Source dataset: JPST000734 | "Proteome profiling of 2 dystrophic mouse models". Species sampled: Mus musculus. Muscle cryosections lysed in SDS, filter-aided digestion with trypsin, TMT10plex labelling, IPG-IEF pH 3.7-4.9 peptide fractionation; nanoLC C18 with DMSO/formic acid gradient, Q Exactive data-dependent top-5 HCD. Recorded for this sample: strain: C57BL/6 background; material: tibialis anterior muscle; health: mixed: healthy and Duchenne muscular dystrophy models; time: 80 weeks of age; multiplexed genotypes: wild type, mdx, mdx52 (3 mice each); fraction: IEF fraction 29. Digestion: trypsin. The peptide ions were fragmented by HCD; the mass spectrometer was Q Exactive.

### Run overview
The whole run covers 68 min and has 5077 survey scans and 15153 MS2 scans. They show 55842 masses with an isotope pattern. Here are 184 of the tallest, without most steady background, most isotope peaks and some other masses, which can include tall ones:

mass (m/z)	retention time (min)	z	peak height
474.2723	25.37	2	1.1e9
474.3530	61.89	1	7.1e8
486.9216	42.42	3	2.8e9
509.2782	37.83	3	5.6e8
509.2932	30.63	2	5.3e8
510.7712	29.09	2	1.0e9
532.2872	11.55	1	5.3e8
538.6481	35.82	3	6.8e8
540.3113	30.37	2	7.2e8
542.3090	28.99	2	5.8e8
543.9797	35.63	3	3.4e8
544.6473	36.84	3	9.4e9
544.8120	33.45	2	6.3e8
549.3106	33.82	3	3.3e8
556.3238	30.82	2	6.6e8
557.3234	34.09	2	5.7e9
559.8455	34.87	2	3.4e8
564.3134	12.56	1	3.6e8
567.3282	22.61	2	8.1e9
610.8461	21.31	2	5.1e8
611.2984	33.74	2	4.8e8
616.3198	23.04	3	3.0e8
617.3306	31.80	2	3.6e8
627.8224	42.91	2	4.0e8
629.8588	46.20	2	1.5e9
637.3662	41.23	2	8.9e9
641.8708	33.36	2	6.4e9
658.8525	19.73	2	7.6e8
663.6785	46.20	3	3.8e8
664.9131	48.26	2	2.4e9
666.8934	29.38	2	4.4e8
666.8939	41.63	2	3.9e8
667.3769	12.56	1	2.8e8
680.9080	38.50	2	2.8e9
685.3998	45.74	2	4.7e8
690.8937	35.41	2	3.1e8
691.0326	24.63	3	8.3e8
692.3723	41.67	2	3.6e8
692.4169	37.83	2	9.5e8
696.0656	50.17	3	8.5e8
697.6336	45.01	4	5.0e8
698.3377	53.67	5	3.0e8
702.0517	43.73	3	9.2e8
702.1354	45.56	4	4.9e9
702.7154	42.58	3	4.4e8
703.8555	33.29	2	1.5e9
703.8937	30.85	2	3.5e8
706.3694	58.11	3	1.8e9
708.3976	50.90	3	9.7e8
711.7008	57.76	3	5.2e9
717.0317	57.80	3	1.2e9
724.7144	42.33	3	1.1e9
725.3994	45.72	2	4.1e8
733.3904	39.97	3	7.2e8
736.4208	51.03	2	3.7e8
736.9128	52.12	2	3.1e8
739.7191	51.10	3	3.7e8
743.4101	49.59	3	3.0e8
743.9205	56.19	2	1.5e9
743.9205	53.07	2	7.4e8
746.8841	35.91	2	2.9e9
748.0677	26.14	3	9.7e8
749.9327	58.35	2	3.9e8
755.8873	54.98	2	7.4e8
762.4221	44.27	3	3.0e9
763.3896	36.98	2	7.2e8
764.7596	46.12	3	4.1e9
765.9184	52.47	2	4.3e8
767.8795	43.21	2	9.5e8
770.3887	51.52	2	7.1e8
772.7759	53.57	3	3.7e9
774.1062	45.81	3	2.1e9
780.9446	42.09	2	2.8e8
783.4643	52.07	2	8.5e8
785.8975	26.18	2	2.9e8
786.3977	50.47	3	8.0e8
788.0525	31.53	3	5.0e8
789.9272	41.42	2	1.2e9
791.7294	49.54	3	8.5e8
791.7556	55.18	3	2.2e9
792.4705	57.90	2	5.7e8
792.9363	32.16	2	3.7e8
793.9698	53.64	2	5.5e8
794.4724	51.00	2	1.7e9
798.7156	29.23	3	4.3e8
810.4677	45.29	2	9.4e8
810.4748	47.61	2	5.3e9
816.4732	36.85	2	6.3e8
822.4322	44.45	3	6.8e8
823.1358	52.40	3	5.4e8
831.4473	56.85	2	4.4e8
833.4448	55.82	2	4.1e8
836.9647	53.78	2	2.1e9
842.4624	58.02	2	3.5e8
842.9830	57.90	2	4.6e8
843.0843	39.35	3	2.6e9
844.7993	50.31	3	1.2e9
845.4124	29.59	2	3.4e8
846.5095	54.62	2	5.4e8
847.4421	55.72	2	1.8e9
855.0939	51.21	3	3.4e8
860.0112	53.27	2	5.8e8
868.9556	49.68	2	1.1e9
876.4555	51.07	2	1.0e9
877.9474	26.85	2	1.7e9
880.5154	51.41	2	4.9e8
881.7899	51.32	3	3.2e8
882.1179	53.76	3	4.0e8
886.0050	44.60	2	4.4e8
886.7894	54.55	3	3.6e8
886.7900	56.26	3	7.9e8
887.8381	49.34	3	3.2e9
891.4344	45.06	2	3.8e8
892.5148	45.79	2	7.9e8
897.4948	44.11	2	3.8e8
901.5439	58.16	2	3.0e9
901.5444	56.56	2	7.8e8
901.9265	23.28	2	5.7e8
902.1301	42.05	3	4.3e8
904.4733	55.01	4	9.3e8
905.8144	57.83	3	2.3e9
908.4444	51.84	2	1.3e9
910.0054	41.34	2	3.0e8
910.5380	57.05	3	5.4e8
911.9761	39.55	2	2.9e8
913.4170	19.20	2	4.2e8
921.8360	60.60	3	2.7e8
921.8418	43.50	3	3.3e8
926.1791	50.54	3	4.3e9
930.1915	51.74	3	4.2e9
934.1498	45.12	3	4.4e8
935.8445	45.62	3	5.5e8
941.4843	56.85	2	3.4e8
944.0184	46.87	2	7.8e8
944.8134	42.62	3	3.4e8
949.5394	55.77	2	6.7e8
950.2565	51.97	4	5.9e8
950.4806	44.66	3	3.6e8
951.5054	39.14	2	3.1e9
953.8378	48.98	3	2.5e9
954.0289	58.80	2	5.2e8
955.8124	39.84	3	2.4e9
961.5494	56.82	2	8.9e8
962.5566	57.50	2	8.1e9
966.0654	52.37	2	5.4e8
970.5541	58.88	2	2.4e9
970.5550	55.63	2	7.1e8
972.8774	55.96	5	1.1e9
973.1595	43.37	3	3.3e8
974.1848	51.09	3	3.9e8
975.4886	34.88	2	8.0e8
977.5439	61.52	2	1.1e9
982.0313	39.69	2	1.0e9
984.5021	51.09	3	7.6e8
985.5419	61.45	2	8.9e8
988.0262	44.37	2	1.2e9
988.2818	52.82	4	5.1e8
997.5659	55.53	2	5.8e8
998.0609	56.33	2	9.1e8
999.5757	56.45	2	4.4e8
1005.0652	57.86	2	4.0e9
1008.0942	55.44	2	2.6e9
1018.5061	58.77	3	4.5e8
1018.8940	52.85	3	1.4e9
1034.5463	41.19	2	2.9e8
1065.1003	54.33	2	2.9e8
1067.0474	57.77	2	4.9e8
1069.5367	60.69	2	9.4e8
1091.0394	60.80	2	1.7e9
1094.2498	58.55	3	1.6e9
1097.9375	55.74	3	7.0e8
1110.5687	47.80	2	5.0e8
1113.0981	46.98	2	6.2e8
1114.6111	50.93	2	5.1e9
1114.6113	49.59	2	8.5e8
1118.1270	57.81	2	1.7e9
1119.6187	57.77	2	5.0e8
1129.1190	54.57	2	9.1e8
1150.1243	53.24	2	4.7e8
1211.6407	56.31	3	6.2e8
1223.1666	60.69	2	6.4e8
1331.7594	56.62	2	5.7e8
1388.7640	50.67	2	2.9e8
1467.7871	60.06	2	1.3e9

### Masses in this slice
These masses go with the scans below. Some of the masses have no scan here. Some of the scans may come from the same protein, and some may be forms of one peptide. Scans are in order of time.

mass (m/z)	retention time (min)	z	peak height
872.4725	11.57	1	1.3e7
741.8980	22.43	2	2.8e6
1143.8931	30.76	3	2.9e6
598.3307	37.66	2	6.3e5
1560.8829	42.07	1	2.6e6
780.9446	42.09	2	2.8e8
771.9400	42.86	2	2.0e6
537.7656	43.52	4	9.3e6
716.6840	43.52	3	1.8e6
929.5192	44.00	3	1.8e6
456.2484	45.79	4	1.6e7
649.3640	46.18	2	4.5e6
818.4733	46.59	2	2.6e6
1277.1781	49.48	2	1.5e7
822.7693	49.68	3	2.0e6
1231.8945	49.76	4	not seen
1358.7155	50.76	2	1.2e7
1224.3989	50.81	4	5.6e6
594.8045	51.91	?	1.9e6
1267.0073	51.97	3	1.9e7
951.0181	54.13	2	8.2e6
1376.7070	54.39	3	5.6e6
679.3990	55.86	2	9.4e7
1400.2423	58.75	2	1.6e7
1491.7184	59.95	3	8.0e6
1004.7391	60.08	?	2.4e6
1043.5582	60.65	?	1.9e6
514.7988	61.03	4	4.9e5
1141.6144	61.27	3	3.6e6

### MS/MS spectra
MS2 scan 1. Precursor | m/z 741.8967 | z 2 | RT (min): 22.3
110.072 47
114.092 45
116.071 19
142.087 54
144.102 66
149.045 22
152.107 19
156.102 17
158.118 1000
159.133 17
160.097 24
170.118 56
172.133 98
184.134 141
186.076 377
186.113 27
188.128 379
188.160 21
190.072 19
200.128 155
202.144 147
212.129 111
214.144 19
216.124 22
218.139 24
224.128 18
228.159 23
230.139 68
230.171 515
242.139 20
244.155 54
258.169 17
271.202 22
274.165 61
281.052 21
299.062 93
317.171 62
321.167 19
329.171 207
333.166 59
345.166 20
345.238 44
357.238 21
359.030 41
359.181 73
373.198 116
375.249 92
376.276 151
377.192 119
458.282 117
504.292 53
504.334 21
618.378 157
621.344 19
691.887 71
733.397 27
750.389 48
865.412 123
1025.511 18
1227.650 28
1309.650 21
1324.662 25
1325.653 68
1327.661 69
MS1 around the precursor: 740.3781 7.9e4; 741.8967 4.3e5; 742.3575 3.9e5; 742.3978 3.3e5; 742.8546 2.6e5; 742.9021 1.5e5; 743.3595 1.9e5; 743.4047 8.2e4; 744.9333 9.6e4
What each peak is: 376.28 y1 +K[+229.1629], 504.33 y2 +Q, 618.38 y3 +N, 733.40 y4 +D, 1025.51 y6 +YE, 458.28 b1 +[+229.1629]-K[+100.0160], 621.34 b2 +Y, 750.39 b3 +E, 865.41 b4 +D, 230.17 intact tag
Suggested sequence: [+229.1629]-K[+100.0160]YEDNQK[+229.1629]
Posterior probability: 40%
Protein: Laminin subunit beta-1 (Lamb1, P02469), if the peptide is right

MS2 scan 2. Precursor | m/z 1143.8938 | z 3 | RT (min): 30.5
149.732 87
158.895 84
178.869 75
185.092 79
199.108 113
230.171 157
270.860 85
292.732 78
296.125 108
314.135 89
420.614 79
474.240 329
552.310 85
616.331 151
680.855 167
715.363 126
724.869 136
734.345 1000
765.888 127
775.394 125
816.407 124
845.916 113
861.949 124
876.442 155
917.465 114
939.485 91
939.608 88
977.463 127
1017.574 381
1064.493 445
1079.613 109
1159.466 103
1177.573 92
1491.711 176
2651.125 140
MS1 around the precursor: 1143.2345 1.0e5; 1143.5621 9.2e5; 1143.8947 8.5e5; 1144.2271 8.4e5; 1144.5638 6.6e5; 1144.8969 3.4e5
What each peak is: 734.35 y8, 977.46 y11 +GSV, 1064.49 y12 +S, 1177.57 y13 +I, 474.24 b2 +[+229.1629]-ED, 616.33 b7^2, 680.86 b8^2 +E, 715.36 b9-H2O^2, 765.89 b10-H2O^2, 816.41 b11-H2O^2, 917.47 b13-H2O^2, 185.09 internal SP, 296.13 internal PSE-H2O, 314.14 internal PSE, 230.17 intact tag
Suggested sequence: [+229.1629]-EDK[+229.1629]SPSEESTTTTSPESISGSVPSSGSSGR picked at isotope +1
Posterior probability: 60%
Protein: UV excision repair protein RAD23 homolog A (Rad23a, P54726), if the peptide is right

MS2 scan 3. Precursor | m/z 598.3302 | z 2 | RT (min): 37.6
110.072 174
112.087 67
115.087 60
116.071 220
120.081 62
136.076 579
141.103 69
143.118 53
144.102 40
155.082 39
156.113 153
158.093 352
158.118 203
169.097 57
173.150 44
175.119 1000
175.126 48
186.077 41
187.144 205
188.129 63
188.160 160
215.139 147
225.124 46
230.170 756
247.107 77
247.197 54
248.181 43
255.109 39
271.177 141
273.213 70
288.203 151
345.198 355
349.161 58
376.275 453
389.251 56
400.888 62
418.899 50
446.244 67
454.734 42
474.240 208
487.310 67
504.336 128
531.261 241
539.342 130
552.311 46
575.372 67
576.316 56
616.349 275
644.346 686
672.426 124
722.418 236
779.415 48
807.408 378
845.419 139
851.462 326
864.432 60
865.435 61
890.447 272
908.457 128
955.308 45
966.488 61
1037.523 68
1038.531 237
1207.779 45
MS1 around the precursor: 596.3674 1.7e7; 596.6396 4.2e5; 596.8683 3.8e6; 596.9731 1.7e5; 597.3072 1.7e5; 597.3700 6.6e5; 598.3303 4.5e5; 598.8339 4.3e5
What each peak is: 175.12 y1 +R, 288.20 y2 +L, 389.25 y3 +T, 552.31 y4 +Y, 722.42 y6 +GL, 851.46 y7 +E, 345.20 b1 +[+229.1629]-D, 474.24 b2 +E, 531.26 b3 +G, 644.35 b4 +L, 807.41 b5 +Y, 908.46 b6 +T, 158.09 y1-NH3, 271.18 y2-NH3, 890.45 b6-H2O, 446.24 a2, 616.35 a4, 779.42 a5, 187.14 internal TL-CO, 215.14 internal TL, 112.09 imm(R-NH3), 136.08 imm(Y), 230.17 intact tag
Suggested sequence: [+229.1629]-DEGLYTLR
Posterior probability: 50%
Other candidates: [+229.1629]-DEGLYTIR, probability 50%
The I/L forms fit the peaks equally well.
Protein: Myomesin-1 (Myom1, Q62234)

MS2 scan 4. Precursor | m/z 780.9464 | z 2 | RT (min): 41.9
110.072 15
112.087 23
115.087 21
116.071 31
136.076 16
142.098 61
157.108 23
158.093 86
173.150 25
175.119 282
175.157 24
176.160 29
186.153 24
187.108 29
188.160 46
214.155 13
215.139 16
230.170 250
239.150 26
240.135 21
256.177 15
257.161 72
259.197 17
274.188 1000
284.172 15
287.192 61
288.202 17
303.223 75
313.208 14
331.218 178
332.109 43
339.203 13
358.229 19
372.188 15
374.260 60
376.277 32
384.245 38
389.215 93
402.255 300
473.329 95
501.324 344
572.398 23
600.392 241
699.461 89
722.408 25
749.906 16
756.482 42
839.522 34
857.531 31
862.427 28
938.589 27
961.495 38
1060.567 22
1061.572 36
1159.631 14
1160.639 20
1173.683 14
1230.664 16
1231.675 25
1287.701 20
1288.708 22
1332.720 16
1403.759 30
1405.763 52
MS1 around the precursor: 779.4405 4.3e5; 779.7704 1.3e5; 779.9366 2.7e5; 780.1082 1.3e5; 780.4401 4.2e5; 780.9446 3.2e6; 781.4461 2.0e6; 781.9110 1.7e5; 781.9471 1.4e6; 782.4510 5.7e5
What each peak is: 175.12 y1 +R, 274.19 y2 +V, 389.22 y3 +D, 862.43 y8, 961.50 y9 +V, 1060.57 y10 +V, 1159.63 y11 +V, 1230.66 y12 +A, 331.22 b1 +[+229.1629]-T, 402.26 b2 +A, 501.32 b3 +V, 600.39 b4 +V, 699.46 b5 +V, 756.48 b6 +G, 857.53 b7 +T, 1287.70 b11, 157.11 y1-H2O, 158.09 y1-NH3, 256.18 y2-H2O, 257.16 y2-NH3, 372.19 y3-NH3, 384.25 b2-H2O, 839.52 b7-H2O, 938.59 b8-H2O, 303.22 a1, 374.26 a2, 473.33 a3, 572.40 a4, 332.11 internal TDD, 112.09 imm(R-NH3), 230.17 intact tag, 1288.71 b11 13C
Suggested sequence: [+229.1629]-TAVVVGTVTDDVR
Posterior probability: 99%
Protein: Large ribosomal subunit protein eL18 (Rpl18, P35980)

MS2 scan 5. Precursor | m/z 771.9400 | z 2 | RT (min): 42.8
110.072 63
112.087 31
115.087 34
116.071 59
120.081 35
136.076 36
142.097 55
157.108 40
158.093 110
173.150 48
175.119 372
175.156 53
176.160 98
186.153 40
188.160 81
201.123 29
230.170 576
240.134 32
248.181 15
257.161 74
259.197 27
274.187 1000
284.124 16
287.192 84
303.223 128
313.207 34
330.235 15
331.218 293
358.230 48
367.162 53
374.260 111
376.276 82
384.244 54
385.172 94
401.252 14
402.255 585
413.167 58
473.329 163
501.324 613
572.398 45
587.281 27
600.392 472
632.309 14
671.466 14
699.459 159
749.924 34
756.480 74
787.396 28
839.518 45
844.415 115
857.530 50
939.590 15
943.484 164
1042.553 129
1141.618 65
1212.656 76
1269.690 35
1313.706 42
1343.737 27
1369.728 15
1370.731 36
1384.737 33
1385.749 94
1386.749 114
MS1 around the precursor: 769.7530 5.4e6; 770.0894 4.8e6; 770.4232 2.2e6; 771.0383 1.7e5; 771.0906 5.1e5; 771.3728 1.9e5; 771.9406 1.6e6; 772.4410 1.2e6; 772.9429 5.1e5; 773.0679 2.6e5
What each peak is: 175.12 y1 +R, 274.19 y2 +V, 587.28 y5 +TD[-18.0106]D, 787.40 y7 +TV, 844.42 y8 +G, 943.48 y9 +V, 1042.55 y10 +V, 1141.62 y11 +V, 1212.66 y12 +A, 331.22 b1 +[+229.1629]-T, 402.26 b2 +A, 501.32 b3 +V, 600.39 b4 +V, 699.46 b5 +V, 756.48 b6 +G, 857.53 b7 +T, 1269.69 b11, 157.11 y1-H2O, 158.09 y1-NH3, 257.16 y2-NH3, 384.24 b2-H2O, 839.52 b7-H2O, 303.22 a1, 374.26 a2, 473.33 a3, 572.40 a4, 671.47 a5, 201.12 internal TV, 413.17 internal VTD[-18.0106]D, 112.09 imm(R-NH3), 230.17 intact tag
Suggested sequence: [+229.1629]-TAVVVGTVTD[-18.0106]DVR
Posterior probability: 40%
Other candidates: [+229.1629]-TAVVVGTVTDD[-18.0106]VR, probability 40%; [+229.1629]-TAVVVGTVT[-18.0106]DDVR, probability 10%
Positional isomers that this scan does not fully resolve.
Protein: Large ribosomal subunit protein eL18 (Rpl18, P35980)

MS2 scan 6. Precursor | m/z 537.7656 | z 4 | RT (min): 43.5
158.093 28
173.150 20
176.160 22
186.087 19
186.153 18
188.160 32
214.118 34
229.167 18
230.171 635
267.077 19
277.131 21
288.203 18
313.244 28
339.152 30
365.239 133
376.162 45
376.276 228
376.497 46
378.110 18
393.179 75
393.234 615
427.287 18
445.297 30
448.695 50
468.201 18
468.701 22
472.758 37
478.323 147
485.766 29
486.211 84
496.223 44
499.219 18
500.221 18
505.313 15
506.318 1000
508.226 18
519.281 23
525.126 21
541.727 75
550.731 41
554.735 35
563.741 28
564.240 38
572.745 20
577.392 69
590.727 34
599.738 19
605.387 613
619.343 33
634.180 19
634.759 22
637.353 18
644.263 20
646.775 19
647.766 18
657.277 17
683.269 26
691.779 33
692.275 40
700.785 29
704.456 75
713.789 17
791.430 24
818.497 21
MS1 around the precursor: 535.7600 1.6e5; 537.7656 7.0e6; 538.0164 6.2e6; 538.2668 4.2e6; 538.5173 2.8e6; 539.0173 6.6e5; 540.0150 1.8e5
What each peak is: 376.28 y1 +K[+229.1629], 637.35 y3 +TC[+57.0215], 791.43 y5 +PG, 508.23 y7^2 +GE[+37.9469], 572.75 y8^2 +E, 393.23 b1 +[+229.1629]-Y, 506.32 b2 +L, 605.39 b3 +V, 704.46 b4 +V, 818.50 b5 +N, 519.28 y2-NH3, 619.34 y3-H2O, 499.22 y7-H2O^2, 563.74 y8-H2O^2, 713.79 y11-H2O^2, 365.24 a1, 478.32 a2, 577.39 a3, 158.09 internal NA-CO, 186.09 internal NA, 214.12 internal VN, 230.17 intact tag, 564.24 y8-H2O^2 13C
Suggested sequence: [+229.1629]-YLVVNADEGEPGTC[+57.0215]K[+229.1629] with a calcium ion in place of two protons (+37.947 Da) (unlocalised)
Posterior probability: 90%
Protein: NADH dehydrogenase [ubiquinone] flavoprotein 1, mitochondrial (Ndufv1, Q91YT0)

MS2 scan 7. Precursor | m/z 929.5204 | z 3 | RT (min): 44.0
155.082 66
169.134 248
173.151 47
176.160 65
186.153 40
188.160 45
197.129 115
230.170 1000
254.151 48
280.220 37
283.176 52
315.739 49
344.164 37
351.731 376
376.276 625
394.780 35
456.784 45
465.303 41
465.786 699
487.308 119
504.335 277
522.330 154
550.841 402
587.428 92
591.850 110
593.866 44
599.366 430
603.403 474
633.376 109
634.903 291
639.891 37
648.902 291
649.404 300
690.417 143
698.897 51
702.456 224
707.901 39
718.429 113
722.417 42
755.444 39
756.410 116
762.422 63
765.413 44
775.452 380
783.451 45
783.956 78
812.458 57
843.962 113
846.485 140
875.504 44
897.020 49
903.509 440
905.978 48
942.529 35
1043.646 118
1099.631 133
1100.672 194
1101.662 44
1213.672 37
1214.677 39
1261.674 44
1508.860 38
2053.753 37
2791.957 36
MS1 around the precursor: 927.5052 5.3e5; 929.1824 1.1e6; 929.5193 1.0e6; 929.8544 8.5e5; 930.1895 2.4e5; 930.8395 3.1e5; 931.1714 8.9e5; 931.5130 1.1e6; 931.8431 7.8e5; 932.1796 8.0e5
What each peak is: 376.28 y1 +K[+229.1629], 504.34 y2 +Q, 603.40 y3 +V, 718.43 y4 +D, 775.45 y5 +G, 846.49 y6 +A, 903.51 y7 +G, 1099.63 y9 +PV, 1213.67 y11 +GG, 587.43 b1 +[+229.1629]-K[+229.1629], 702.46 b2 +D, 351.73 b2^2, 465.79 b4^2 +ID, 1043.65 b5 +L, 522.33 b5^2, 1100.67 b6 +G, 550.84 b6^2, 599.37 b7^2 +P, 648.90 b8^2 +V, 722.42 b9^2 +M[+15.9949], 843.96 b12^2 +EGG, 487.31 y2-NH3, 456.78 b4-H2O^2, 639.89 b8-H2O^2, 155.08 internal GP, 169.13 internal PV-CO, 197.13 internal PV, 254.15 internal GPV, 344.16 internal PVM[+15.9949], 230.17 intact tag, 649.40 b8^2 13C, 1214.68 y11 13C
Suggested sequence: [+229.1629]-K[+229.1629]DIDLGPVM[+15.9949]EGGPVGAGDVQK[+229.1629] picked at isotope +1
Posterior probability: 99%
Protein: Transport and Golgi organization protein 1 homolog (Mia3, Q8BI84)

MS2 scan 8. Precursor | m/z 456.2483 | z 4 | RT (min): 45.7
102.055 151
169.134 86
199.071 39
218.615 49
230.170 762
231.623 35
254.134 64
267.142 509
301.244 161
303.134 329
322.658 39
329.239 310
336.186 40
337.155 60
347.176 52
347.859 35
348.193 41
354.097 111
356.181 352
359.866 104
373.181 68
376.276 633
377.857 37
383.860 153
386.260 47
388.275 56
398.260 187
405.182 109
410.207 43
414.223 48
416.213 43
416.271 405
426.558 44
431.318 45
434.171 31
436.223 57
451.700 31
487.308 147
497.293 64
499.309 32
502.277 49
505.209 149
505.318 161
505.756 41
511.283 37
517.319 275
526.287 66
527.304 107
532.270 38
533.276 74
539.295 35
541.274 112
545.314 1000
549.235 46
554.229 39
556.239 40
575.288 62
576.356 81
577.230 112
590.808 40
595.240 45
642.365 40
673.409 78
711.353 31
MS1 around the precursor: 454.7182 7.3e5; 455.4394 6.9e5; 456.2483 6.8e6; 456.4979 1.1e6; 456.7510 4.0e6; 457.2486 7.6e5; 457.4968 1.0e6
What each peak is: 376.28 y1 +K[+229.1629], 505.32 y2 +E, 576.36 y3 +A, 673.41 y4 +P, 505.76 y7^2 +ALD[+37.9469], 541.27 y8^2 +A, 590.81 y9^2 +V, 329.24 b1 +[+229.1629]-V, 416.27 b2 +S, 545.31 b3 +E, 642.37 b4 +P, 487.31 y2-H2O, 405.18 y5-NH3^2, 532.27 y8-H2O^2, 398.26 b2-H2O, 527.30 b3-H2O, 301.24 a1, 388.28 a2, 517.32 a3, 102.06 imm(E), 230.17 intact tag
Suggested sequence: [+229.1629]-VSEPVAALDPAEK[+229.1629] with a calcium ion in place of two protons (+37.947 Da); the site is not settled
Posterior probability: 90%
Protein: Myomesin-1 (Myom1, Q62234)

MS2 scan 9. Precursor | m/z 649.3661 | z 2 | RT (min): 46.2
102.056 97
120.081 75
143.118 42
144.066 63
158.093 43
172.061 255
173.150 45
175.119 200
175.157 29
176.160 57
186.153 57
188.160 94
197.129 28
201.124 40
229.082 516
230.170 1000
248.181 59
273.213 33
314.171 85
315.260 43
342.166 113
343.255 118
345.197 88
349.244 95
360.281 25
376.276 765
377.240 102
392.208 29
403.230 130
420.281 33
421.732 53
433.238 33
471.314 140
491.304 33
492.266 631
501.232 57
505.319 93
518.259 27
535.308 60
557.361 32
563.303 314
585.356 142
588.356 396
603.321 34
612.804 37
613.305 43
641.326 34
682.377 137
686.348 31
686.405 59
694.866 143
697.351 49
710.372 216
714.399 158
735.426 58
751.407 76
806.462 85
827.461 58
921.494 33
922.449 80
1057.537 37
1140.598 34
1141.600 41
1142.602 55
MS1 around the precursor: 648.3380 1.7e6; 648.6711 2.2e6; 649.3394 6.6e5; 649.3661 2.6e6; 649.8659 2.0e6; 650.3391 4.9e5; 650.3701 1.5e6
What each peak is: 376.28 y1 +K[+229.1629], 491.30 y2 +D, 588.36 y3 +P, 735.43 y4 +F, 806.46 y5 +A, 921.49 y6 +D, 377.24 b1 +[+229.1629]-F, 492.27 b2 +D, 563.30 b3 +A, 710.37 b4 +F, 922.45 b6 +PD, 349.24 a1, 535.31 a3, 682.38 a4, 120.08 imm(F), 230.17 intact tag
Suggested sequence: [+229.1629]-FDAFPDK[+229.1629]
Posterior probability: 99%
Protein: Glycogen phosphorylase, muscle form (Pygm, Q9WUB3)

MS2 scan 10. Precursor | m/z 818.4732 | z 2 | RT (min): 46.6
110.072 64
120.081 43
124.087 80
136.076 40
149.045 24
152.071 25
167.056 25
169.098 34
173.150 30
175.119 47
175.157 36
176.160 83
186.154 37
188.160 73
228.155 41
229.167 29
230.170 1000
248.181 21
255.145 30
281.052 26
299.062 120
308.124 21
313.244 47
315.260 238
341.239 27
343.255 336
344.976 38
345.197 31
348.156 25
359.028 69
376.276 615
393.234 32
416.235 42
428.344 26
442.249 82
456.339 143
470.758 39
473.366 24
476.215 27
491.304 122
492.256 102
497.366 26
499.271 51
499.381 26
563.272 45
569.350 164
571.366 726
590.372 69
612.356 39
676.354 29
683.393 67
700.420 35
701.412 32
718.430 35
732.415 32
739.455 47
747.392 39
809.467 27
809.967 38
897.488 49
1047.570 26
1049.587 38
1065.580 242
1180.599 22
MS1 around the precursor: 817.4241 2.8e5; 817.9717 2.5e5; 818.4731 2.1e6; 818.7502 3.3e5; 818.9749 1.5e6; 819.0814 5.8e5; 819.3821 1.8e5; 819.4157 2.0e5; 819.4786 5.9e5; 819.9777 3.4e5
What each peak is: -
Suggested sequence: no peptide assigned

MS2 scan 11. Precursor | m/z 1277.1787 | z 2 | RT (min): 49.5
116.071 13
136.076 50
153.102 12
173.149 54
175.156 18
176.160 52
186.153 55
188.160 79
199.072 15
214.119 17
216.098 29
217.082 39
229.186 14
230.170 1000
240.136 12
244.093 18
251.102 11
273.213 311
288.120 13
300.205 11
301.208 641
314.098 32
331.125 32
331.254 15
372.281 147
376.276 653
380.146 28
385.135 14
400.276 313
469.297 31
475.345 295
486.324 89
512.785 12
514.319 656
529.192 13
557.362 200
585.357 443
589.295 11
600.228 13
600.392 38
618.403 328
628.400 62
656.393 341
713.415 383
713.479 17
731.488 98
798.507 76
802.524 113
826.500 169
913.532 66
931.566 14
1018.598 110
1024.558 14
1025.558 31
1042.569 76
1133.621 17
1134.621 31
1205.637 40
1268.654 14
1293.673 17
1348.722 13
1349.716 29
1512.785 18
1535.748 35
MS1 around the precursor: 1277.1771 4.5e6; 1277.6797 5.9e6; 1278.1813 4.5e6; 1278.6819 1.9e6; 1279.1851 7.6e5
What each peak is: 376.28 y1 +K[+229.1629], 475.35 y2 +V, 618.40 y3 +E[+14.0157], 731.49 y4 +I, 802.52 y5 +A, 931.57 y6 +E, 1018.60 y7 +S, 1133.62 y8 +D, 1348.72 y10 +SQ, 301.21 b1 +[+229.1629]-A, 400.28 b2 +V, 514.32 b3 +N, 585.36 b4 +A, 656.39 b5 +A, 713.42 b6 +G, 826.50 b7 +L, 913.53 b8 +S, 1042.57 b9 +E, 1205.64 b10 +Y, 1535.75 b13 +SQD, 600.39 y3-H2O, 713.48 y4-H2O, 1024.56 b9-H2O, 273.21 a1, 372.28 a2, 486.32 a3, 557.36 a4, 628.40 a5, 798.51 a7, 1268.65 precursor-NH3^2, 199.07 internal SE-H2O, 214.12 internal VN, 216.10 internal SQ, 217.08 internal SE, 244.09 internal QD, 251.10 internal YS, 288.12 internal SEA, 331.13 internal SQD, 380.15 internal SEY, 136.08 imm(Y), 230.17 intact tag
Suggested sequence: [+229.1629]-AVNAAGLSEYSQDSEAIE[+14.0157]VK[+229.1629]
Posterior probability: 90%
Protein: Myomesin-1 (Myom1, Q62234)

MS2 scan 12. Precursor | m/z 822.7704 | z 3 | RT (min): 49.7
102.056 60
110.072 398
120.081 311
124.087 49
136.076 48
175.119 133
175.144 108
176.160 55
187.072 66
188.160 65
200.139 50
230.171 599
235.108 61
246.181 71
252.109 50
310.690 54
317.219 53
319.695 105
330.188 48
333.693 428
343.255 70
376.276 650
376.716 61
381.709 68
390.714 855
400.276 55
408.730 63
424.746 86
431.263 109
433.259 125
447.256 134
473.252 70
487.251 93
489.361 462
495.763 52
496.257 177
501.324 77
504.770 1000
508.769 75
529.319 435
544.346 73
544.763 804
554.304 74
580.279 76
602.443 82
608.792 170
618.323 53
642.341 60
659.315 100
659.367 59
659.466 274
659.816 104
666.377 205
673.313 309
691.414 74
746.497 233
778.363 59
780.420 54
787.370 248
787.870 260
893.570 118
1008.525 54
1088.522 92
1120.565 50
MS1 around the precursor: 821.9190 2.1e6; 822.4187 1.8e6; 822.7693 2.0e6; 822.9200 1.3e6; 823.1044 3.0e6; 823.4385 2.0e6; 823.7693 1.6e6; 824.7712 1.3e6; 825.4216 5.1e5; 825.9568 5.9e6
What each peak is: 376.28 y1 +K[+229.1629], 489.36 y2 +L, 602.44 y3 +L, 659.47 y4 +G, 746.50 y5 +S, 893.57 y6 +F, 659.37 b4, 330.19 b4^2, 487.25 b7^2 +GQE, 1088.52 b8 +D, 544.76 b8^2, 580.28 b9^2 +A, 608.79 b10^2 +G, 673.31 b11^2 +E, 787.37 b13^2 +LD, 642.34 b4-NH3, 778.36 b13-H2O^2, 102.06 imm(E), 120.08 imm(F), 230.17 intact tag, 787.87 b13^2 13C
Suggested sequence: [+229.1629]-RSGEGQEDAGELDFSGLLK[+229.1629]
Posterior probability: 99%
Protein: Myosin-binding protein C, slow-type (Mybpc1, Q6P6L5)

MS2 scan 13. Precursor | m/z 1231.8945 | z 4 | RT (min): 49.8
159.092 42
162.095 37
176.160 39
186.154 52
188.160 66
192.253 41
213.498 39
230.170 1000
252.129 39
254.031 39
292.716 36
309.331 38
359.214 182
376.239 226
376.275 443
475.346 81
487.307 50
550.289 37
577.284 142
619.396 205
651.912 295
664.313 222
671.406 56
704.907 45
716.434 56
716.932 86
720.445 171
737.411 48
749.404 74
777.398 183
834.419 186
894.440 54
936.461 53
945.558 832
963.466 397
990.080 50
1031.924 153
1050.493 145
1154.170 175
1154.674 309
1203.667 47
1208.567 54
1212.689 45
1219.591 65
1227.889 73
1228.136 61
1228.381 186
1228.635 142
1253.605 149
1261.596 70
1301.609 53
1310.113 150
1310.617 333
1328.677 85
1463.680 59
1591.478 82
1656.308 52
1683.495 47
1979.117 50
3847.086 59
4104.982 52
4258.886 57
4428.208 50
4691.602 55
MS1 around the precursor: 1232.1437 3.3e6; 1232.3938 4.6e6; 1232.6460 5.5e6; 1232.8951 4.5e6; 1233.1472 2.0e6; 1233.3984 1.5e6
What each peak is: 376.28 y1 +K[+229.1629], 475.35 y2 +V, 619.40 y4 +GS, 720.45 y5 +T, 945.56 y7 +PQ, 651.91 y8^2 +K[+229.1629], 716.43 y9^2 +E, 990.08 y14^2, 1154.17 y17^2 +SQL, 359.21 b1 +[+229.1629]-E, 577.28 b2 +W[+31.9898], 664.31 b3 +S, 777.40 b4 +L, 834.42 b5 +G, 963.47 b6 +E, 1050.49 b7 +S, 1208.57 b18-NH3^2, 749.40 a4, 487.31 internal EK[+229.1629], 671.41 internal K[+229.1629]QNA, 159.09 imm(W), 230.17 intact tag, 716.93 y9^2 13C, 1154.67 y17^2 13C
Suggested sequence: [+229.1629]-EW[+31.9898]SLGESPAGGEEQDK[+229.1629]QNANSQLSTLFVEK[+229.1629]PQTGSVK[+229.1629]
Posterior probability: 40%
Protein: Myosin-binding protein C, slow-type (Mybpc1, Q6P6L5), if the peptide is right

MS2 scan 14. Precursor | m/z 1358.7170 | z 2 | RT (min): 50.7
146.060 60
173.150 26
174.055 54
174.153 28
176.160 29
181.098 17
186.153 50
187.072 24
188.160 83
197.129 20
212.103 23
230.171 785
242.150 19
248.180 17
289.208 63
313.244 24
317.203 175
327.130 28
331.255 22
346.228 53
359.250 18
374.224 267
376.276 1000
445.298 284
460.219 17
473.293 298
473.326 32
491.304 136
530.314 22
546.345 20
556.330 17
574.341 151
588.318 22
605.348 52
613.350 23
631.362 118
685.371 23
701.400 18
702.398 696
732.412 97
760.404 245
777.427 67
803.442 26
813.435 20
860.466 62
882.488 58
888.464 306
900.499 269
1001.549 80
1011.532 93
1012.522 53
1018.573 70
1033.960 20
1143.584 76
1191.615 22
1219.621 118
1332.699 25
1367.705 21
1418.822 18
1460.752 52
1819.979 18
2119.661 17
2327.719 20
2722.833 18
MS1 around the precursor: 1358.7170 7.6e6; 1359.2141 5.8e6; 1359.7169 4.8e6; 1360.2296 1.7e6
What each peak is: 376.28 y1 +K[+229.1629], 491.30 y2 +D, 605.35 y3 +N, 702.40 y4 +P, 803.44 y5 +T, 900.50 y6 +P, 1143.58 y8 +NE, 317.20 b1 +[+229.1629]-S, 374.22 b2 +G, 473.29 b3 +V, 574.34 b4 +T, 631.36 b5 +G, 760.40 b6 +E, 888.46 b7 +Q, 1001.55 b8 +I, 1219.62 b9 +W[+31.9898], 1332.70 b10 +L, 1460.75 b11 +Q, 359.25 y1-NH3, 588.32 y3-NH3, 685.37 y4-NH3, 882.49 y6-H2O, 1011.53 y7-H2O, 1012.52 y7-NH3, 1367.71 y10-NH3, 1191.62 y19-H2O^2, 556.33 b4-H2O, 613.35 b5-H2O, 289.21 a1, 346.23 a2, 445.30 a3, 546.35 a4, 732.41 a6, 860.47 a7, 187.07 internal GE, 212.10 internal PN, 242.15 internal QI, 327.13 internal PND, 460.22 internal QIW[+31.9898], 230.17 intact tag
Suggested sequence: [+229.1629]-SGVTGEQIW[+31.9898]LQINEPTPNDK[+229.1629]
Posterior probability: 90%
Protein: Myomesin-1 (Myom1, Q62234)

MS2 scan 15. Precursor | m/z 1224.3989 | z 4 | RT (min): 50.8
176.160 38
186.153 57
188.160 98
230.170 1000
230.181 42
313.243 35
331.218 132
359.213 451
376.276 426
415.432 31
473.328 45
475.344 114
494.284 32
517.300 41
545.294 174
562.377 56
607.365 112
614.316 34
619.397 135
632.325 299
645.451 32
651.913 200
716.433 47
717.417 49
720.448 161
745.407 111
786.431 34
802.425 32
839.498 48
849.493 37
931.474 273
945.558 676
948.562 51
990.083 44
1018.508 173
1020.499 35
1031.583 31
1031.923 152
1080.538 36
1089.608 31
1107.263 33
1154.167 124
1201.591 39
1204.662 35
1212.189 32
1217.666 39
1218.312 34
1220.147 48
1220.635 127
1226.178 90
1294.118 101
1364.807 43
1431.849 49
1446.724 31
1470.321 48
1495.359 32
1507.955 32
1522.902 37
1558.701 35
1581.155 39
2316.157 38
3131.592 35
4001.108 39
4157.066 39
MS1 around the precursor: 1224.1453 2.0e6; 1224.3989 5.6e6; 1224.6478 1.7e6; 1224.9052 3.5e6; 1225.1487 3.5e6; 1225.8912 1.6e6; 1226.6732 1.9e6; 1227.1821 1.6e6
What each peak is: 376.28 y1 +K[+229.1629], 475.34 y2 +V, 562.38 y3 +S, 619.40 y4 +G, 720.45 y5 +T, 945.56 y7 +PQ, 651.91 y8^2 +K[+229.1629], 1431.85 y9 +E, 716.43 y9^2, 839.50 y11^2 +FV, 990.08 y14^2 +STL, 1154.17 y17^2 +SQL, 1031.58 y22^3, 1217.67 y27^3, 359.21 b1 +[+229.1629]-E, 545.29 b2 +W, 632.33 b3 +S, 745.41 b4 +L, 802.43 b5 +G, 931.47 b6 +E, 1018.51 b7 +S, 1201.59 b18^2, 1294.12 b20^2 +AN, 614.32 b3-H2O, 4157.07 b32-NH3, 331.22 a1, 517.30 a2, 717.42 a4, 230.17 intact tag, 1031.92 y22^3 13C
Suggested sequence: [+229.1629]-EWSLGESPAGGEEQDK[+229.1629]QN[+0.9840]ANSQLSTLFVEK[+229.1629]PQTGSVK[+229.1629] picked at isotope +1
Posterior probability: 30%
Other candidates: [+229.1629]-EWSLGESPAGGEEQ[+0.9840]DK[+229.1629]QNANSQLSTLFVEK[+229.1629]PQTGSVK[+229.1629] picked at isotope +1, probability 30%; [+229.1629]-EWSLGESPAGGEEQDK[+229.1629]QNAN[+0.9840]SQLSTLFVEK[+229.1629]PQTGSVK[+229.1629] picked at isotope +1, probability 20%; [+229.1629]-EWSLGESPAGGEEQDK[+229.1629]Q[+0.9840]NANSQLSTLFVEK[+229.1629]PQTGSVK[+229.1629] picked at isotope +1, probability 5%
Protein: Myosin-binding protein C, slow-type (Mybpc1, Q6P6L5)

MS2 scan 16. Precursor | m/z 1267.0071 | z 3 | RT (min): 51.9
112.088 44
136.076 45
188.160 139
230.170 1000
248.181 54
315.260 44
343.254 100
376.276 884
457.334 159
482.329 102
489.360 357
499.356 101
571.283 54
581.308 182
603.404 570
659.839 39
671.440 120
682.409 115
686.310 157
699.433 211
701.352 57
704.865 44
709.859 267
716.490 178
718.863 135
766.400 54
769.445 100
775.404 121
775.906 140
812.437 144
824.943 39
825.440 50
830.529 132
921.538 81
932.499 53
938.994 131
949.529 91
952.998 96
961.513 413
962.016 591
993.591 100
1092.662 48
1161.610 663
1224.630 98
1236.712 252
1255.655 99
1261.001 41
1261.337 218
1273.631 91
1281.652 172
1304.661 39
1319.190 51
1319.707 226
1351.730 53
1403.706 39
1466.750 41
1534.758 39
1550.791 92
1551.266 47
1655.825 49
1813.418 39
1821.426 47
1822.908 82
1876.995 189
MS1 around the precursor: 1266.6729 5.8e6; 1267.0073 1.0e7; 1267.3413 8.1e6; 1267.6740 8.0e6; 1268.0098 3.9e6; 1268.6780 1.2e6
What each peak is: 376.28 y1 +K[+229.1629], 489.36 y2 +L, 603.40 y3 +N, 716.49 y4 +I, 830.53 y5 +N, 993.59 y6 +Y, 1092.66 y7 +V, 1236.71 y9 +SG, 1351.73 y10 +D, 961.51 y15^2, 1319.19 y22^2, 343.25 b1 +[+229.1629]-I, 499.36 b2 +R, 699.43 b4 +AE, 949.53 b6 +SY, 1161.61 b8 +PD, 581.31 b8^2, 718.86 b11^2 +SST, 775.40 b12^2 +L, 824.94 b13^2 +V, 1877.00 b15 +ID, 938.99 b15^2, 1281.65 b21^2, 953.00 y15-NH3^2, 482.33 b2-NH3, 682.41 b4-NH3, 769.45 b5-NH3, 932.50 b6-NH3, 709.86 b11-H2O^2, 766.40 b12-H2O^2, 315.26 a1, 671.44 a4, 921.54 a6, 1261.00 precursor-NH3^3, 112.09 imm(R-NH3), 136.08 imm(Y), 230.17 intact tag, 775.91 b12^2 13C, 825.44 b13^2 13C, 962.02 y15^2 13C, 1261.34 precursor-NH3^3 13C
Suggested sequence: [+229.1629]-IRAESYPDSSTLVIDVAERDDSGVYNINLK[+229.1629] picked at isotope +1
Posterior probability: 90%
Protein: Myosin-binding protein C, slow-type (Mybpc1, Q6P6L5)

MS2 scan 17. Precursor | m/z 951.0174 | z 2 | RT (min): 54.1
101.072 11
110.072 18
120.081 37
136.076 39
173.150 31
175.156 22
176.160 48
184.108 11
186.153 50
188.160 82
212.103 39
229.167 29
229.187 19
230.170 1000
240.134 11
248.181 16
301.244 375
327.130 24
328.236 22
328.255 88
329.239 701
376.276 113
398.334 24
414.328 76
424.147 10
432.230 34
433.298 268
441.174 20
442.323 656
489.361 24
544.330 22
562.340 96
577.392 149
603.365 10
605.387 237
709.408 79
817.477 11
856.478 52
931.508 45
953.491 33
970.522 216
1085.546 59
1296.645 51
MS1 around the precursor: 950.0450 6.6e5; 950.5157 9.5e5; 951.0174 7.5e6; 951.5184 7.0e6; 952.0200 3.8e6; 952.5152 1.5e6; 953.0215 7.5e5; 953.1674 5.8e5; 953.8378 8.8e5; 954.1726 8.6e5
What each peak is: 376.28 y1 +K[+229.1629], 433.30 y2 +G, 562.34 y3 +E, 709.41 y4 +F, 856.48 y5 +F, 970.52 y6 +N, 1085.55 y7 +D, 1296.65 y9 +PN, 329.24 b1 +[+229.1629]-V, 442.32 b2 +L, 605.39 b3 +Y, 931.51 b6 +PND, 544.33 y3-H2O, 953.49 y6-NH3, 301.24 a1, 414.33 a2, 577.39 a3, 184.11 internal PN-CO, 212.10 internal PN, 327.13 internal PND, 441.17 internal PNDN, 120.08 imm(F), 136.08 imm(Y), 230.17 intact tag
Suggested sequence: [+229.1629]-VLYPNDNFFEGK[+229.1629]
Posterior probability: 99%
Protein: Glycogen phosphorylase, muscle form (Pygm, Q9WUB3) (or a close relative)

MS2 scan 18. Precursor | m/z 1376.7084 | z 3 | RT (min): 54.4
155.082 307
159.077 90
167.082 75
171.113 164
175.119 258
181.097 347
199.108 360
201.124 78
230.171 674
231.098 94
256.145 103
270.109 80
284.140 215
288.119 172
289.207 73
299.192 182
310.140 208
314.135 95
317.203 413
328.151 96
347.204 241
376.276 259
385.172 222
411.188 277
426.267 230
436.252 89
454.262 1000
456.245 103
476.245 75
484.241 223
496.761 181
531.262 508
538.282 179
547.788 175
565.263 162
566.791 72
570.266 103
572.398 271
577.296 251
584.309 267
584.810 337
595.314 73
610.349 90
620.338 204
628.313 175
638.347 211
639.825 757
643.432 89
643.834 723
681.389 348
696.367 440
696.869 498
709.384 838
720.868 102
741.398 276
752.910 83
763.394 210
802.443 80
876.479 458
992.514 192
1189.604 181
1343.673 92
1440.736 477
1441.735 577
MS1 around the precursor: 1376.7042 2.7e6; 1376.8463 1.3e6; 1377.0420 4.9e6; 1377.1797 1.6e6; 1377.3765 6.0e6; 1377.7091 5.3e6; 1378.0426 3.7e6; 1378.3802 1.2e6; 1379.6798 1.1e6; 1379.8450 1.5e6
What each peak is: 175.12 y1 +R, 347.20 y3 +AT, 476.25 y4 +E, 577.30 y5 +T, 763.39 y7 +SV, 876.48 y8 +L, 1189.60 y11 +PTD, 643.83 y12^2 +P, 1343.67 y13 +G, 1440.74 y14 +P, 720.87 y14^2, 317.20 b1 +[+229.1629]-S, 454.26 b2 +H, 638.35 b4 +PS, 709.38 b5 +A, 992.51 b7 +PW, 496.76 b7^2, 639.83 b10^2 +TGQ, 696.37 b11^2 +I, 752.91 b12^2 +I, 802.44 b13^2 +V, 436.25 b2-H2O, 620.34 b4-H2O, 538.28 b8-H2O^2, 566.79 b9-H2O^2, 289.21 a1, 426.27 a2, 610.35 a4, 681.39 a5, 155.08 internal PG, 159.08 internal SA, 171.11 internal PT-CO, 181.10 internal PT-H2O, 199.11 internal PT, 201.12 internal VT, 231.10 internal TE, 256.15 internal PW-CO, 270.11 internal TEG-H2O, 284.14 internal PW, 288.12 internal TEG, 310.14 internal EPT-H2O, 314.14 internal PTD, 328.15 internal EPT, 385.17 internal PTEG, 411.19 internal PPTD, 484.24 internal PTEGV, 565.26 internal PGPPTD, 570.27 internal PWTGQ, 230.17 intact tag, 696.87 b11^2 13C, 1441.74 y14 13C
Suggested sequence: [+229.1629]-SHPSAPWTGQIIVTEEEPTEGVIPGPPTDLSVTEATR
Posterior probability: 99%
Protein: Myomesin-1 (Myom1, Q62234)

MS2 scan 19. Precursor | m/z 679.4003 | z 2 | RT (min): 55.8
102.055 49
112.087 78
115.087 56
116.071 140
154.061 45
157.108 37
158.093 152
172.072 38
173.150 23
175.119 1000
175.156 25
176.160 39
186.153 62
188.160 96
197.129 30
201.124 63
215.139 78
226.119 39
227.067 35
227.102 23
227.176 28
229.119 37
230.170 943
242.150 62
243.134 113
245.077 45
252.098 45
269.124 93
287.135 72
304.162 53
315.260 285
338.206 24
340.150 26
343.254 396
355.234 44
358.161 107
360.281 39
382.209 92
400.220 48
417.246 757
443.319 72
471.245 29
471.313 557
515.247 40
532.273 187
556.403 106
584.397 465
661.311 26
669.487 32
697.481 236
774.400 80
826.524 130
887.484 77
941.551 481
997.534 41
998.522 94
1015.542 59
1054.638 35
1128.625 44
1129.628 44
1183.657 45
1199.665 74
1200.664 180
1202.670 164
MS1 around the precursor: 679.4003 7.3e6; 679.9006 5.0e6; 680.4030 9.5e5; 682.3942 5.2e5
What each peak is: 175.12 y1 +R, 304.16 y2 +E, 417.25 y3 +L, 532.27 y4 +D, 661.31 y5 +E, 774.40 y6 +L, 887.48 y7 +L, 1015.54 y8 +Q, 343.25 b1 +[+229.1629]-L, 471.31 b2 +Q, 584.40 b3 +L, 697.48 b4 +L, 826.52 b5 +E, 941.55 b6 +D, 1054.64 b7 +L, 157.11 y1-H2O, 158.09 y1-NH3, 287.14 y2-NH3, 400.22 y3-NH3, 515.25 y4-NH3, 997.53 y8-H2O, 998.52 y8-NH3, 315.26 a1, 443.32 a2, 556.40 a3, 669.49 a4, 201.12 internal DL-CO, 215.14 internal LE-CO, 227.07 internal ED-H2O, 227.18 internal LL, 229.12 internal DL, 242.15 internal QL, 243.13 internal LE, 245.08 internal ED, 340.15 internal LED-H2O, 355.23 internal QLL, 358.16 internal LED, 471.25 internal LLED, 102.06 imm(E), 112.09 imm(R-NH3), 230.17 intact tag
Suggested sequence: [+229.1629]-LQLLEDLER
Posterior probability: 99%
Protein: Laminin subunit beta-1 (Lamb1, P02469)

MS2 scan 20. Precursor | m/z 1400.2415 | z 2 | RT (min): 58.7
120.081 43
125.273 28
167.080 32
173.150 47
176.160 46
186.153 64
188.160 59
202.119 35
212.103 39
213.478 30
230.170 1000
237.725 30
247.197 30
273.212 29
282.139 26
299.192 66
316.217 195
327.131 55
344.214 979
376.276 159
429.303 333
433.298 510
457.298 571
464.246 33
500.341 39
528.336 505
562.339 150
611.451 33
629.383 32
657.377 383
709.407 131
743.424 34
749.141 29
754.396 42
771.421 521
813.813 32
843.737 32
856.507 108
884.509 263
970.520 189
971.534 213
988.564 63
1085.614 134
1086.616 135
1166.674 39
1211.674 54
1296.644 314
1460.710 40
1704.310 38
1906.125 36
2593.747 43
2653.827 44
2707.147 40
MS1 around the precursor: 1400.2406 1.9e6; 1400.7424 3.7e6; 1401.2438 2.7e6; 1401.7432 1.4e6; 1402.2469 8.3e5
Compared with scan 17, the neutral mass is about 898.45 Da heavier. Recurring here: that scan's y1, y2, y3, y4 and y6.
What each peak is: 376.28 y1 +K[+229.1629], 433.30 y2 +G, 562.34 y3 +E, 709.41 y4 +F, 970.52 y6 +NF, 344.21 b1 +[+229.1629]-N, 457.30 b2 +L, 528.34 b3 +A, 657.38 b4 +E, 771.42 b5 +N, 884.51 b6 +I, 971.53 b7 +S, 754.40 b5-NH3, 743.42 b11-NH3^2, 316.22 a1, 429.30 a2, 500.34 a3, 629.38 a4, 856.51 a6, 120.08 imm(F), 230.17 intact tag
Suggested sequence: [+229.1629]-NLAENISRVLYPN[+0.9840]DNFFEGK[+229.1629]
Posterior probability: 55%
Other candidates: [+229.1629]-NLAENISRVLYPNDNFFEGK[+229.1629] picked at isotope +1, probability 35%
A deamidated peptide is hard to tell from a heavier isotope of the unmodified one.
Protein: Glycogen phosphorylase, muscle form (Pygm, Q9WUB3) (or a close relative)

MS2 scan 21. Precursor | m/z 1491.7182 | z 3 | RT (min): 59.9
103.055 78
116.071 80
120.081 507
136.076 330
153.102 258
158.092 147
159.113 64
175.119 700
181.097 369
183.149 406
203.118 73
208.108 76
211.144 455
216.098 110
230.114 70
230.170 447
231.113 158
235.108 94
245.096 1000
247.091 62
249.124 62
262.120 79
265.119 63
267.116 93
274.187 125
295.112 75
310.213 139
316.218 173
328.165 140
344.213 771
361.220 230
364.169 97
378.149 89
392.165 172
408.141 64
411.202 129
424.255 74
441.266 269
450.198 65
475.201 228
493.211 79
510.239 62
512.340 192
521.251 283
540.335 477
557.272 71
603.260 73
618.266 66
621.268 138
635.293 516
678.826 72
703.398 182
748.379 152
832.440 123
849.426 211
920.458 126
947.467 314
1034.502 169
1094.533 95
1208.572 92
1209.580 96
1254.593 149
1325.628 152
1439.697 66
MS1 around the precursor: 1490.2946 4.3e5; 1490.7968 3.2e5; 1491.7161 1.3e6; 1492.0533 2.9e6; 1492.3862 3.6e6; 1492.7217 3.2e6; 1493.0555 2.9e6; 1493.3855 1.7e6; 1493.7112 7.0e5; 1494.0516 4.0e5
What each peak is: 175.12 y1 +R, 274.19 y2 +V, 361.22 y3 +S, 521.25 y4 +C[+57.0215], 635.29 y5 +N, 748.38 y6 +L, 849.43 y7 +T, 920.46 y8 +A, 1034.50 y9 +N, 1254.59 y11 +GY, 1325.63 y12 +A, 344.21 b1 +[+229.1629]-N, 441.27 b2 +P, 540.34 b3 +V, 703.40 b4 +Y, 832.44 b5 +E, 947.47 b6 +D, 1094.53 b7 +F, 1208.57 b8 +N, 158.09 y1-NH3, 618.27 y5-NH3, 316.22 a1, 512.34 a3, 183.15 internal PL-CO, 211.14 internal PL, 216.10 internal NT, 230.11 internal TQ, 231.11 internal FT-H2O, 235.11 internal YA, 245.10 internal PM[+15.9949], 249.12 internal FT, 262.12 internal FN, 265.12 internal TY, 267.12 internal M[+15.9949]F-CO, 295.11 internal M[+15.9949]F, 310.21 internal PLV, 392.17 internal PM[+15.9949]F, 408.14 internal YED, 424.26 internal PLVN, 450.20 internal NTYA, 493.21 internal PM[+15.9949]FT, 510.24 internal FNFT, 621.27 internal PM[+15.9949]FTQ, 120.08 imm(F), 136.08 imm(Y), 230.17 intact tag, 1209.58 b8 13C
Suggested sequence: [+229.1629]-NPVYEDFNFTEAPM[+15.9949]FTQPLVNTYAIAGYNATLNC[+57.0215]SVR
Posterior probability: 99%
Protein: Myosin-binding protein C, slow-type (Mybpc1, Q6P6L5)

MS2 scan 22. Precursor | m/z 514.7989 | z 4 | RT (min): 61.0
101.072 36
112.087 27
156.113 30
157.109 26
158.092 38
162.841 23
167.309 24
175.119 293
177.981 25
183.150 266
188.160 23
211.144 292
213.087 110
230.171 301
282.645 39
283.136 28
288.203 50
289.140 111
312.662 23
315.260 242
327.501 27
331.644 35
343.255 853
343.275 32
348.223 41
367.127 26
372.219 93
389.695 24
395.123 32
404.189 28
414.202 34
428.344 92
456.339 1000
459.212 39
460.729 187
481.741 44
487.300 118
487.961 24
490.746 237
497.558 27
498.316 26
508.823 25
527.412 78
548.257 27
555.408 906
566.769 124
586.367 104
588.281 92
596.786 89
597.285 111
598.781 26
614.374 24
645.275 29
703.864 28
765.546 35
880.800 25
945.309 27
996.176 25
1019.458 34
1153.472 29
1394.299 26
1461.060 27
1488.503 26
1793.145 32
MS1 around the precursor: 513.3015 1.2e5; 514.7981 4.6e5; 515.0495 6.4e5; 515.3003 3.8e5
What each peak is: 175.12 y1 +R, 288.20 y2 +L, 487.30 y4 +AQ, 586.37 y5 +V, 490.75 y8^2 +LQD[+37.9469], 548.26 y9^2 +D, 596.79 y10^2 +P, 343.26 b1 +[+229.1629]-L, 456.34 b2 +L, 555.41 b3 +V, 765.55 b5 +PL, 157.11 y1-H2O, 158.09 y1-NH3, 481.74 y8-H2O^2, 315.26 a1, 428.34 a2, 527.41 a3, 183.15 internal PL-CO, 211.14 internal PL, 213.09 internal PD, 395.12 internal LQD[+37.9469], 101.07 imm(Q), 112.09 imm(R-NH3), 230.17 intact tag, 597.29 y10^2 13C
Suggested sequence: [+229.1629]-LLVPLVPDLQDVAQLR with a calcium ion in place of two protons (+37.947 Da); the site is not settled
Posterior probability: 90%
Protein: Extended synaptotagmin-1 (Esyt1, Q3U7R1)

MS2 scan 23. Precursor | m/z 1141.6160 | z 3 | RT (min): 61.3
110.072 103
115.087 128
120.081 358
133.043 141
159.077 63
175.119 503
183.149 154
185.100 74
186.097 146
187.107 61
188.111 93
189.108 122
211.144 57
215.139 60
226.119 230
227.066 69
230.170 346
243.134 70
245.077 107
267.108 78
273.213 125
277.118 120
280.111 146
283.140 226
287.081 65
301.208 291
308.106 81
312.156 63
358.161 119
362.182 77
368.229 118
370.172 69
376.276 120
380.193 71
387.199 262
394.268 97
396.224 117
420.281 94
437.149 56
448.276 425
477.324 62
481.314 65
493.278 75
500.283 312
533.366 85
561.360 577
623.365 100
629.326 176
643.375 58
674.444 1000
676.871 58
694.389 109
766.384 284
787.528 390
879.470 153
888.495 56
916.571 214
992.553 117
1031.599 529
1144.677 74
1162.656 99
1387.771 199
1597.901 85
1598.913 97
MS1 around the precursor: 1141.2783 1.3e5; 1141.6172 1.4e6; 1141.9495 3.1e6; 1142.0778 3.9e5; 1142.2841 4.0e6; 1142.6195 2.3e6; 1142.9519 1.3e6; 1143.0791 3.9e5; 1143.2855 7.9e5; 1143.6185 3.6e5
What each peak is: 175.12 y1 +R, 387.20 y3 +PD, 500.28 y4 +L, 629.33 y5 +E, 766.38 y6 +H, 879.47 y7 +L, 992.55 y8 +L, 1162.66 y10 +GL, 1387.77 y12 +PQ, 694.39 y12^2, 1597.90 y14 +PL, 301.21 b1 +[+229.1629]-A, 448.28 b2 +F, 561.36 b3 +L, 674.44 b4 +L, 787.53 b5 +I, 916.57 b6 +E, 1031.60 b7 +D, 1144.68 b8 +L, 370.17 y3-NH3, 185.10 y3-H2O^2, 273.21 a1, 420.28 a2, 533.37 a3, 159.08 internal TG, 183.15 internal PL-CO, 211.14 internal PL, 215.14 internal LT, 226.12 internal PQ, 227.07 internal ED-H2O, 243.13 internal IE, 245.08 internal ED, 267.11 internal HE, 277.12 internal FE, 280.11 internal C[+57.0215]F-CO, 283.14 internal PQG, 308.11 internal C[+57.0215]F, 358.16 internal IED, 362.18 internal LHE-H2O, 380.19 internal LHE, 396.22 internal LPQG, 437.15 internal C[+57.0215]FE, 493.28 internal LLHE, 110.07 imm(H), 120.08 imm(F), 133.04 imm(C(cam)), 230.17 intact tag, 1598.91 y14 13C
Suggested sequence: [+229.1629]-AFLLIEDLTGSC[+57.0215]FEPLPQGLLLHELPDR
Posterior probability: 99%
Protein: Fat storage-inducing transmembrane protein 1 (Fitm1, Q91V79)

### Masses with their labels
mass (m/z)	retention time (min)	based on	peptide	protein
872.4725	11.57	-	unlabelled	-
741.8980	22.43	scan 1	[+229.1629]-K[+100.0160]YEDNQK[+229.1629] (only a guess)	Lamb1, if the peptide is right
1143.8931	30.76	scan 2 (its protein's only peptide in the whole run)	[+229.1629]-EDK[+229.1629]SPSEESTTTTSPESISGSVPSSGSSGR picked at isotope +1 (uncertain)	Rad23a, if the peptide is right (rests on one peptide)
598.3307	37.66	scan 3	[+229.1629]-DEGLYTLR (I or L uncertain)	Myom1
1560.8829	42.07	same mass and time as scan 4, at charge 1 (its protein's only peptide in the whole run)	[+229.1629]-TAVVVGTVTDDVR	Rpl18 (rests on one peptide)
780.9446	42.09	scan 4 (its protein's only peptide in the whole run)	[+229.1629]-TAVVVGTVTDDVR	Rpl18 (rests on one peptide)
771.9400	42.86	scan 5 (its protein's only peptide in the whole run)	[+229.1629]-TAVVVGTVTD[-18.0106]DVR (site uncertain)	Rpl18 (rests on one peptide)
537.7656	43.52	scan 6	[+229.1629]-YLVVNADEGEPGTC[+57.0215]K[+229.1629], carrying a calcium ion in place of two protons (+37.947 Da) at an undetermined site	Ndufv1
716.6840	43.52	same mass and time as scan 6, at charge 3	[+229.1629]-YLVVNADEGEPGTC[+57.0215]K[+229.1629] with a calcium ion in place of two protons (+37.947 Da) (unlocalised)	Ndufv1
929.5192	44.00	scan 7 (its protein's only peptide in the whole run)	[+229.1629]-K[+229.1629]DIDLGPVM[+15.9949]EGGPVGAGDVQK[+229.1629] picked at isotope +1	Mia3 (rests on one peptide)
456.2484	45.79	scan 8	[+229.1629]-VSEPVAALDPAEK[+229.1629] with a calcium ion in place of two protons (+37.947 Da); the site is not settled	Myom1
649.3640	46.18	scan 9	[+229.1629]-FDAFPDK[+229.1629]	Pygm
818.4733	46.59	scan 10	unlabelled	-
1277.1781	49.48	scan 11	[+229.1629]-AVNAAGLSEYSQDSEAIE[+14.0157]VK[+229.1629]	Myom1
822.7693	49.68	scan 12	[+229.1629]-RSGEGQEDAGELDFSGLLK[+229.1629]	Mybpc1
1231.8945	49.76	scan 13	[+229.1629]-EW[+31.9898]SLGESPAGGEEQDK[+229.1629]QNANSQLSTLFVEK[+229.1629]PQTGSVK[+229.1629] (only a guess)	Mybpc1, if the peptide is right
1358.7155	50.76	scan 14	[+229.1629]-SGVTGEQIW[+31.9898]LQINEPTPNDK[+229.1629]	Myom1
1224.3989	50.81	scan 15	[+229.1629]-EWSLGESPAGGEEQDK[+229.1629]QN[+0.9840]ANSQLSTLFVEK[+229.1629]PQTGSVK[+229.1629] picked at isotope +1 (uncertain)	Mybpc1
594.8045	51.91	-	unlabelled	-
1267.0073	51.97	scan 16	[+229.1629]-IRAESYPDSSTLVIDVAERDDSGVYNINLK[+229.1629] picked at isotope +1	Mybpc1
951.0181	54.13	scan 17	[+229.1629]-VLYPNDNFFEGK[+229.1629]	Pygm (or a close relative)
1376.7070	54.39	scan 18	[+229.1629]-SHPSAPWTGQIIVTEEEPTEGVIPGPPTDLSVTEATR	Myom1
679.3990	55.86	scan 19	[+229.1629]-LQLLEDLER	Lamb1
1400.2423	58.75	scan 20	[+229.1629]-NLAENISRVLYPN[+0.9840]DNFFEGK[+229.1629] (uncertain)	Pygm (or a close relative)
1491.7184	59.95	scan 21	[+229.1629]-NPVYEDFNFTEAPM[+15.9949]FTQPLVNTYAIAGYNATLNC[+57.0215]SVR	Mybpc1
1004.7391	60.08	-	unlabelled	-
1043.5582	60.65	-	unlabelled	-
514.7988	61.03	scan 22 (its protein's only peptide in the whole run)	[+229.1629]-LLVPLVPDLQDVAQLR, carrying a calcium ion in place of two protons (+37.947 Da) at an undetermined site	Esyt1 (rests on one peptide)
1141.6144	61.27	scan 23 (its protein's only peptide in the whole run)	[+229.1629]-AFLLIEDLTGSC[+57.0215]FEPLPQGLLLHELPDR	Fitm1 (rests on one peptide)

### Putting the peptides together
- Scans 3, 8, 11, 14 and 18: 5 peptides of Myomesin-1 (Myom1, Q62234). These scans cover residues 456-463, 578-590, 595-631, 793-812 and 1489-1508 of its 1667 residues.
- Scans 9, 17 and 20: 3 peptides of Glycogen phosphorylase, muscle form (Pygm, Q9WUB3). These scans cover residues 271-290 and 327-333 of its 842 residues. 2 of the peptides could also come from a close relative.
- Scans 12, 15, 16 and 21: 4 peptides of Myosin-binding protein C, slow-type (Mybpc1, Q6P6L5). These scans cover residues 35-71, 178-196, 574-603 and 1018-1054 of its 1124 residues. Scan 13 may belong here too.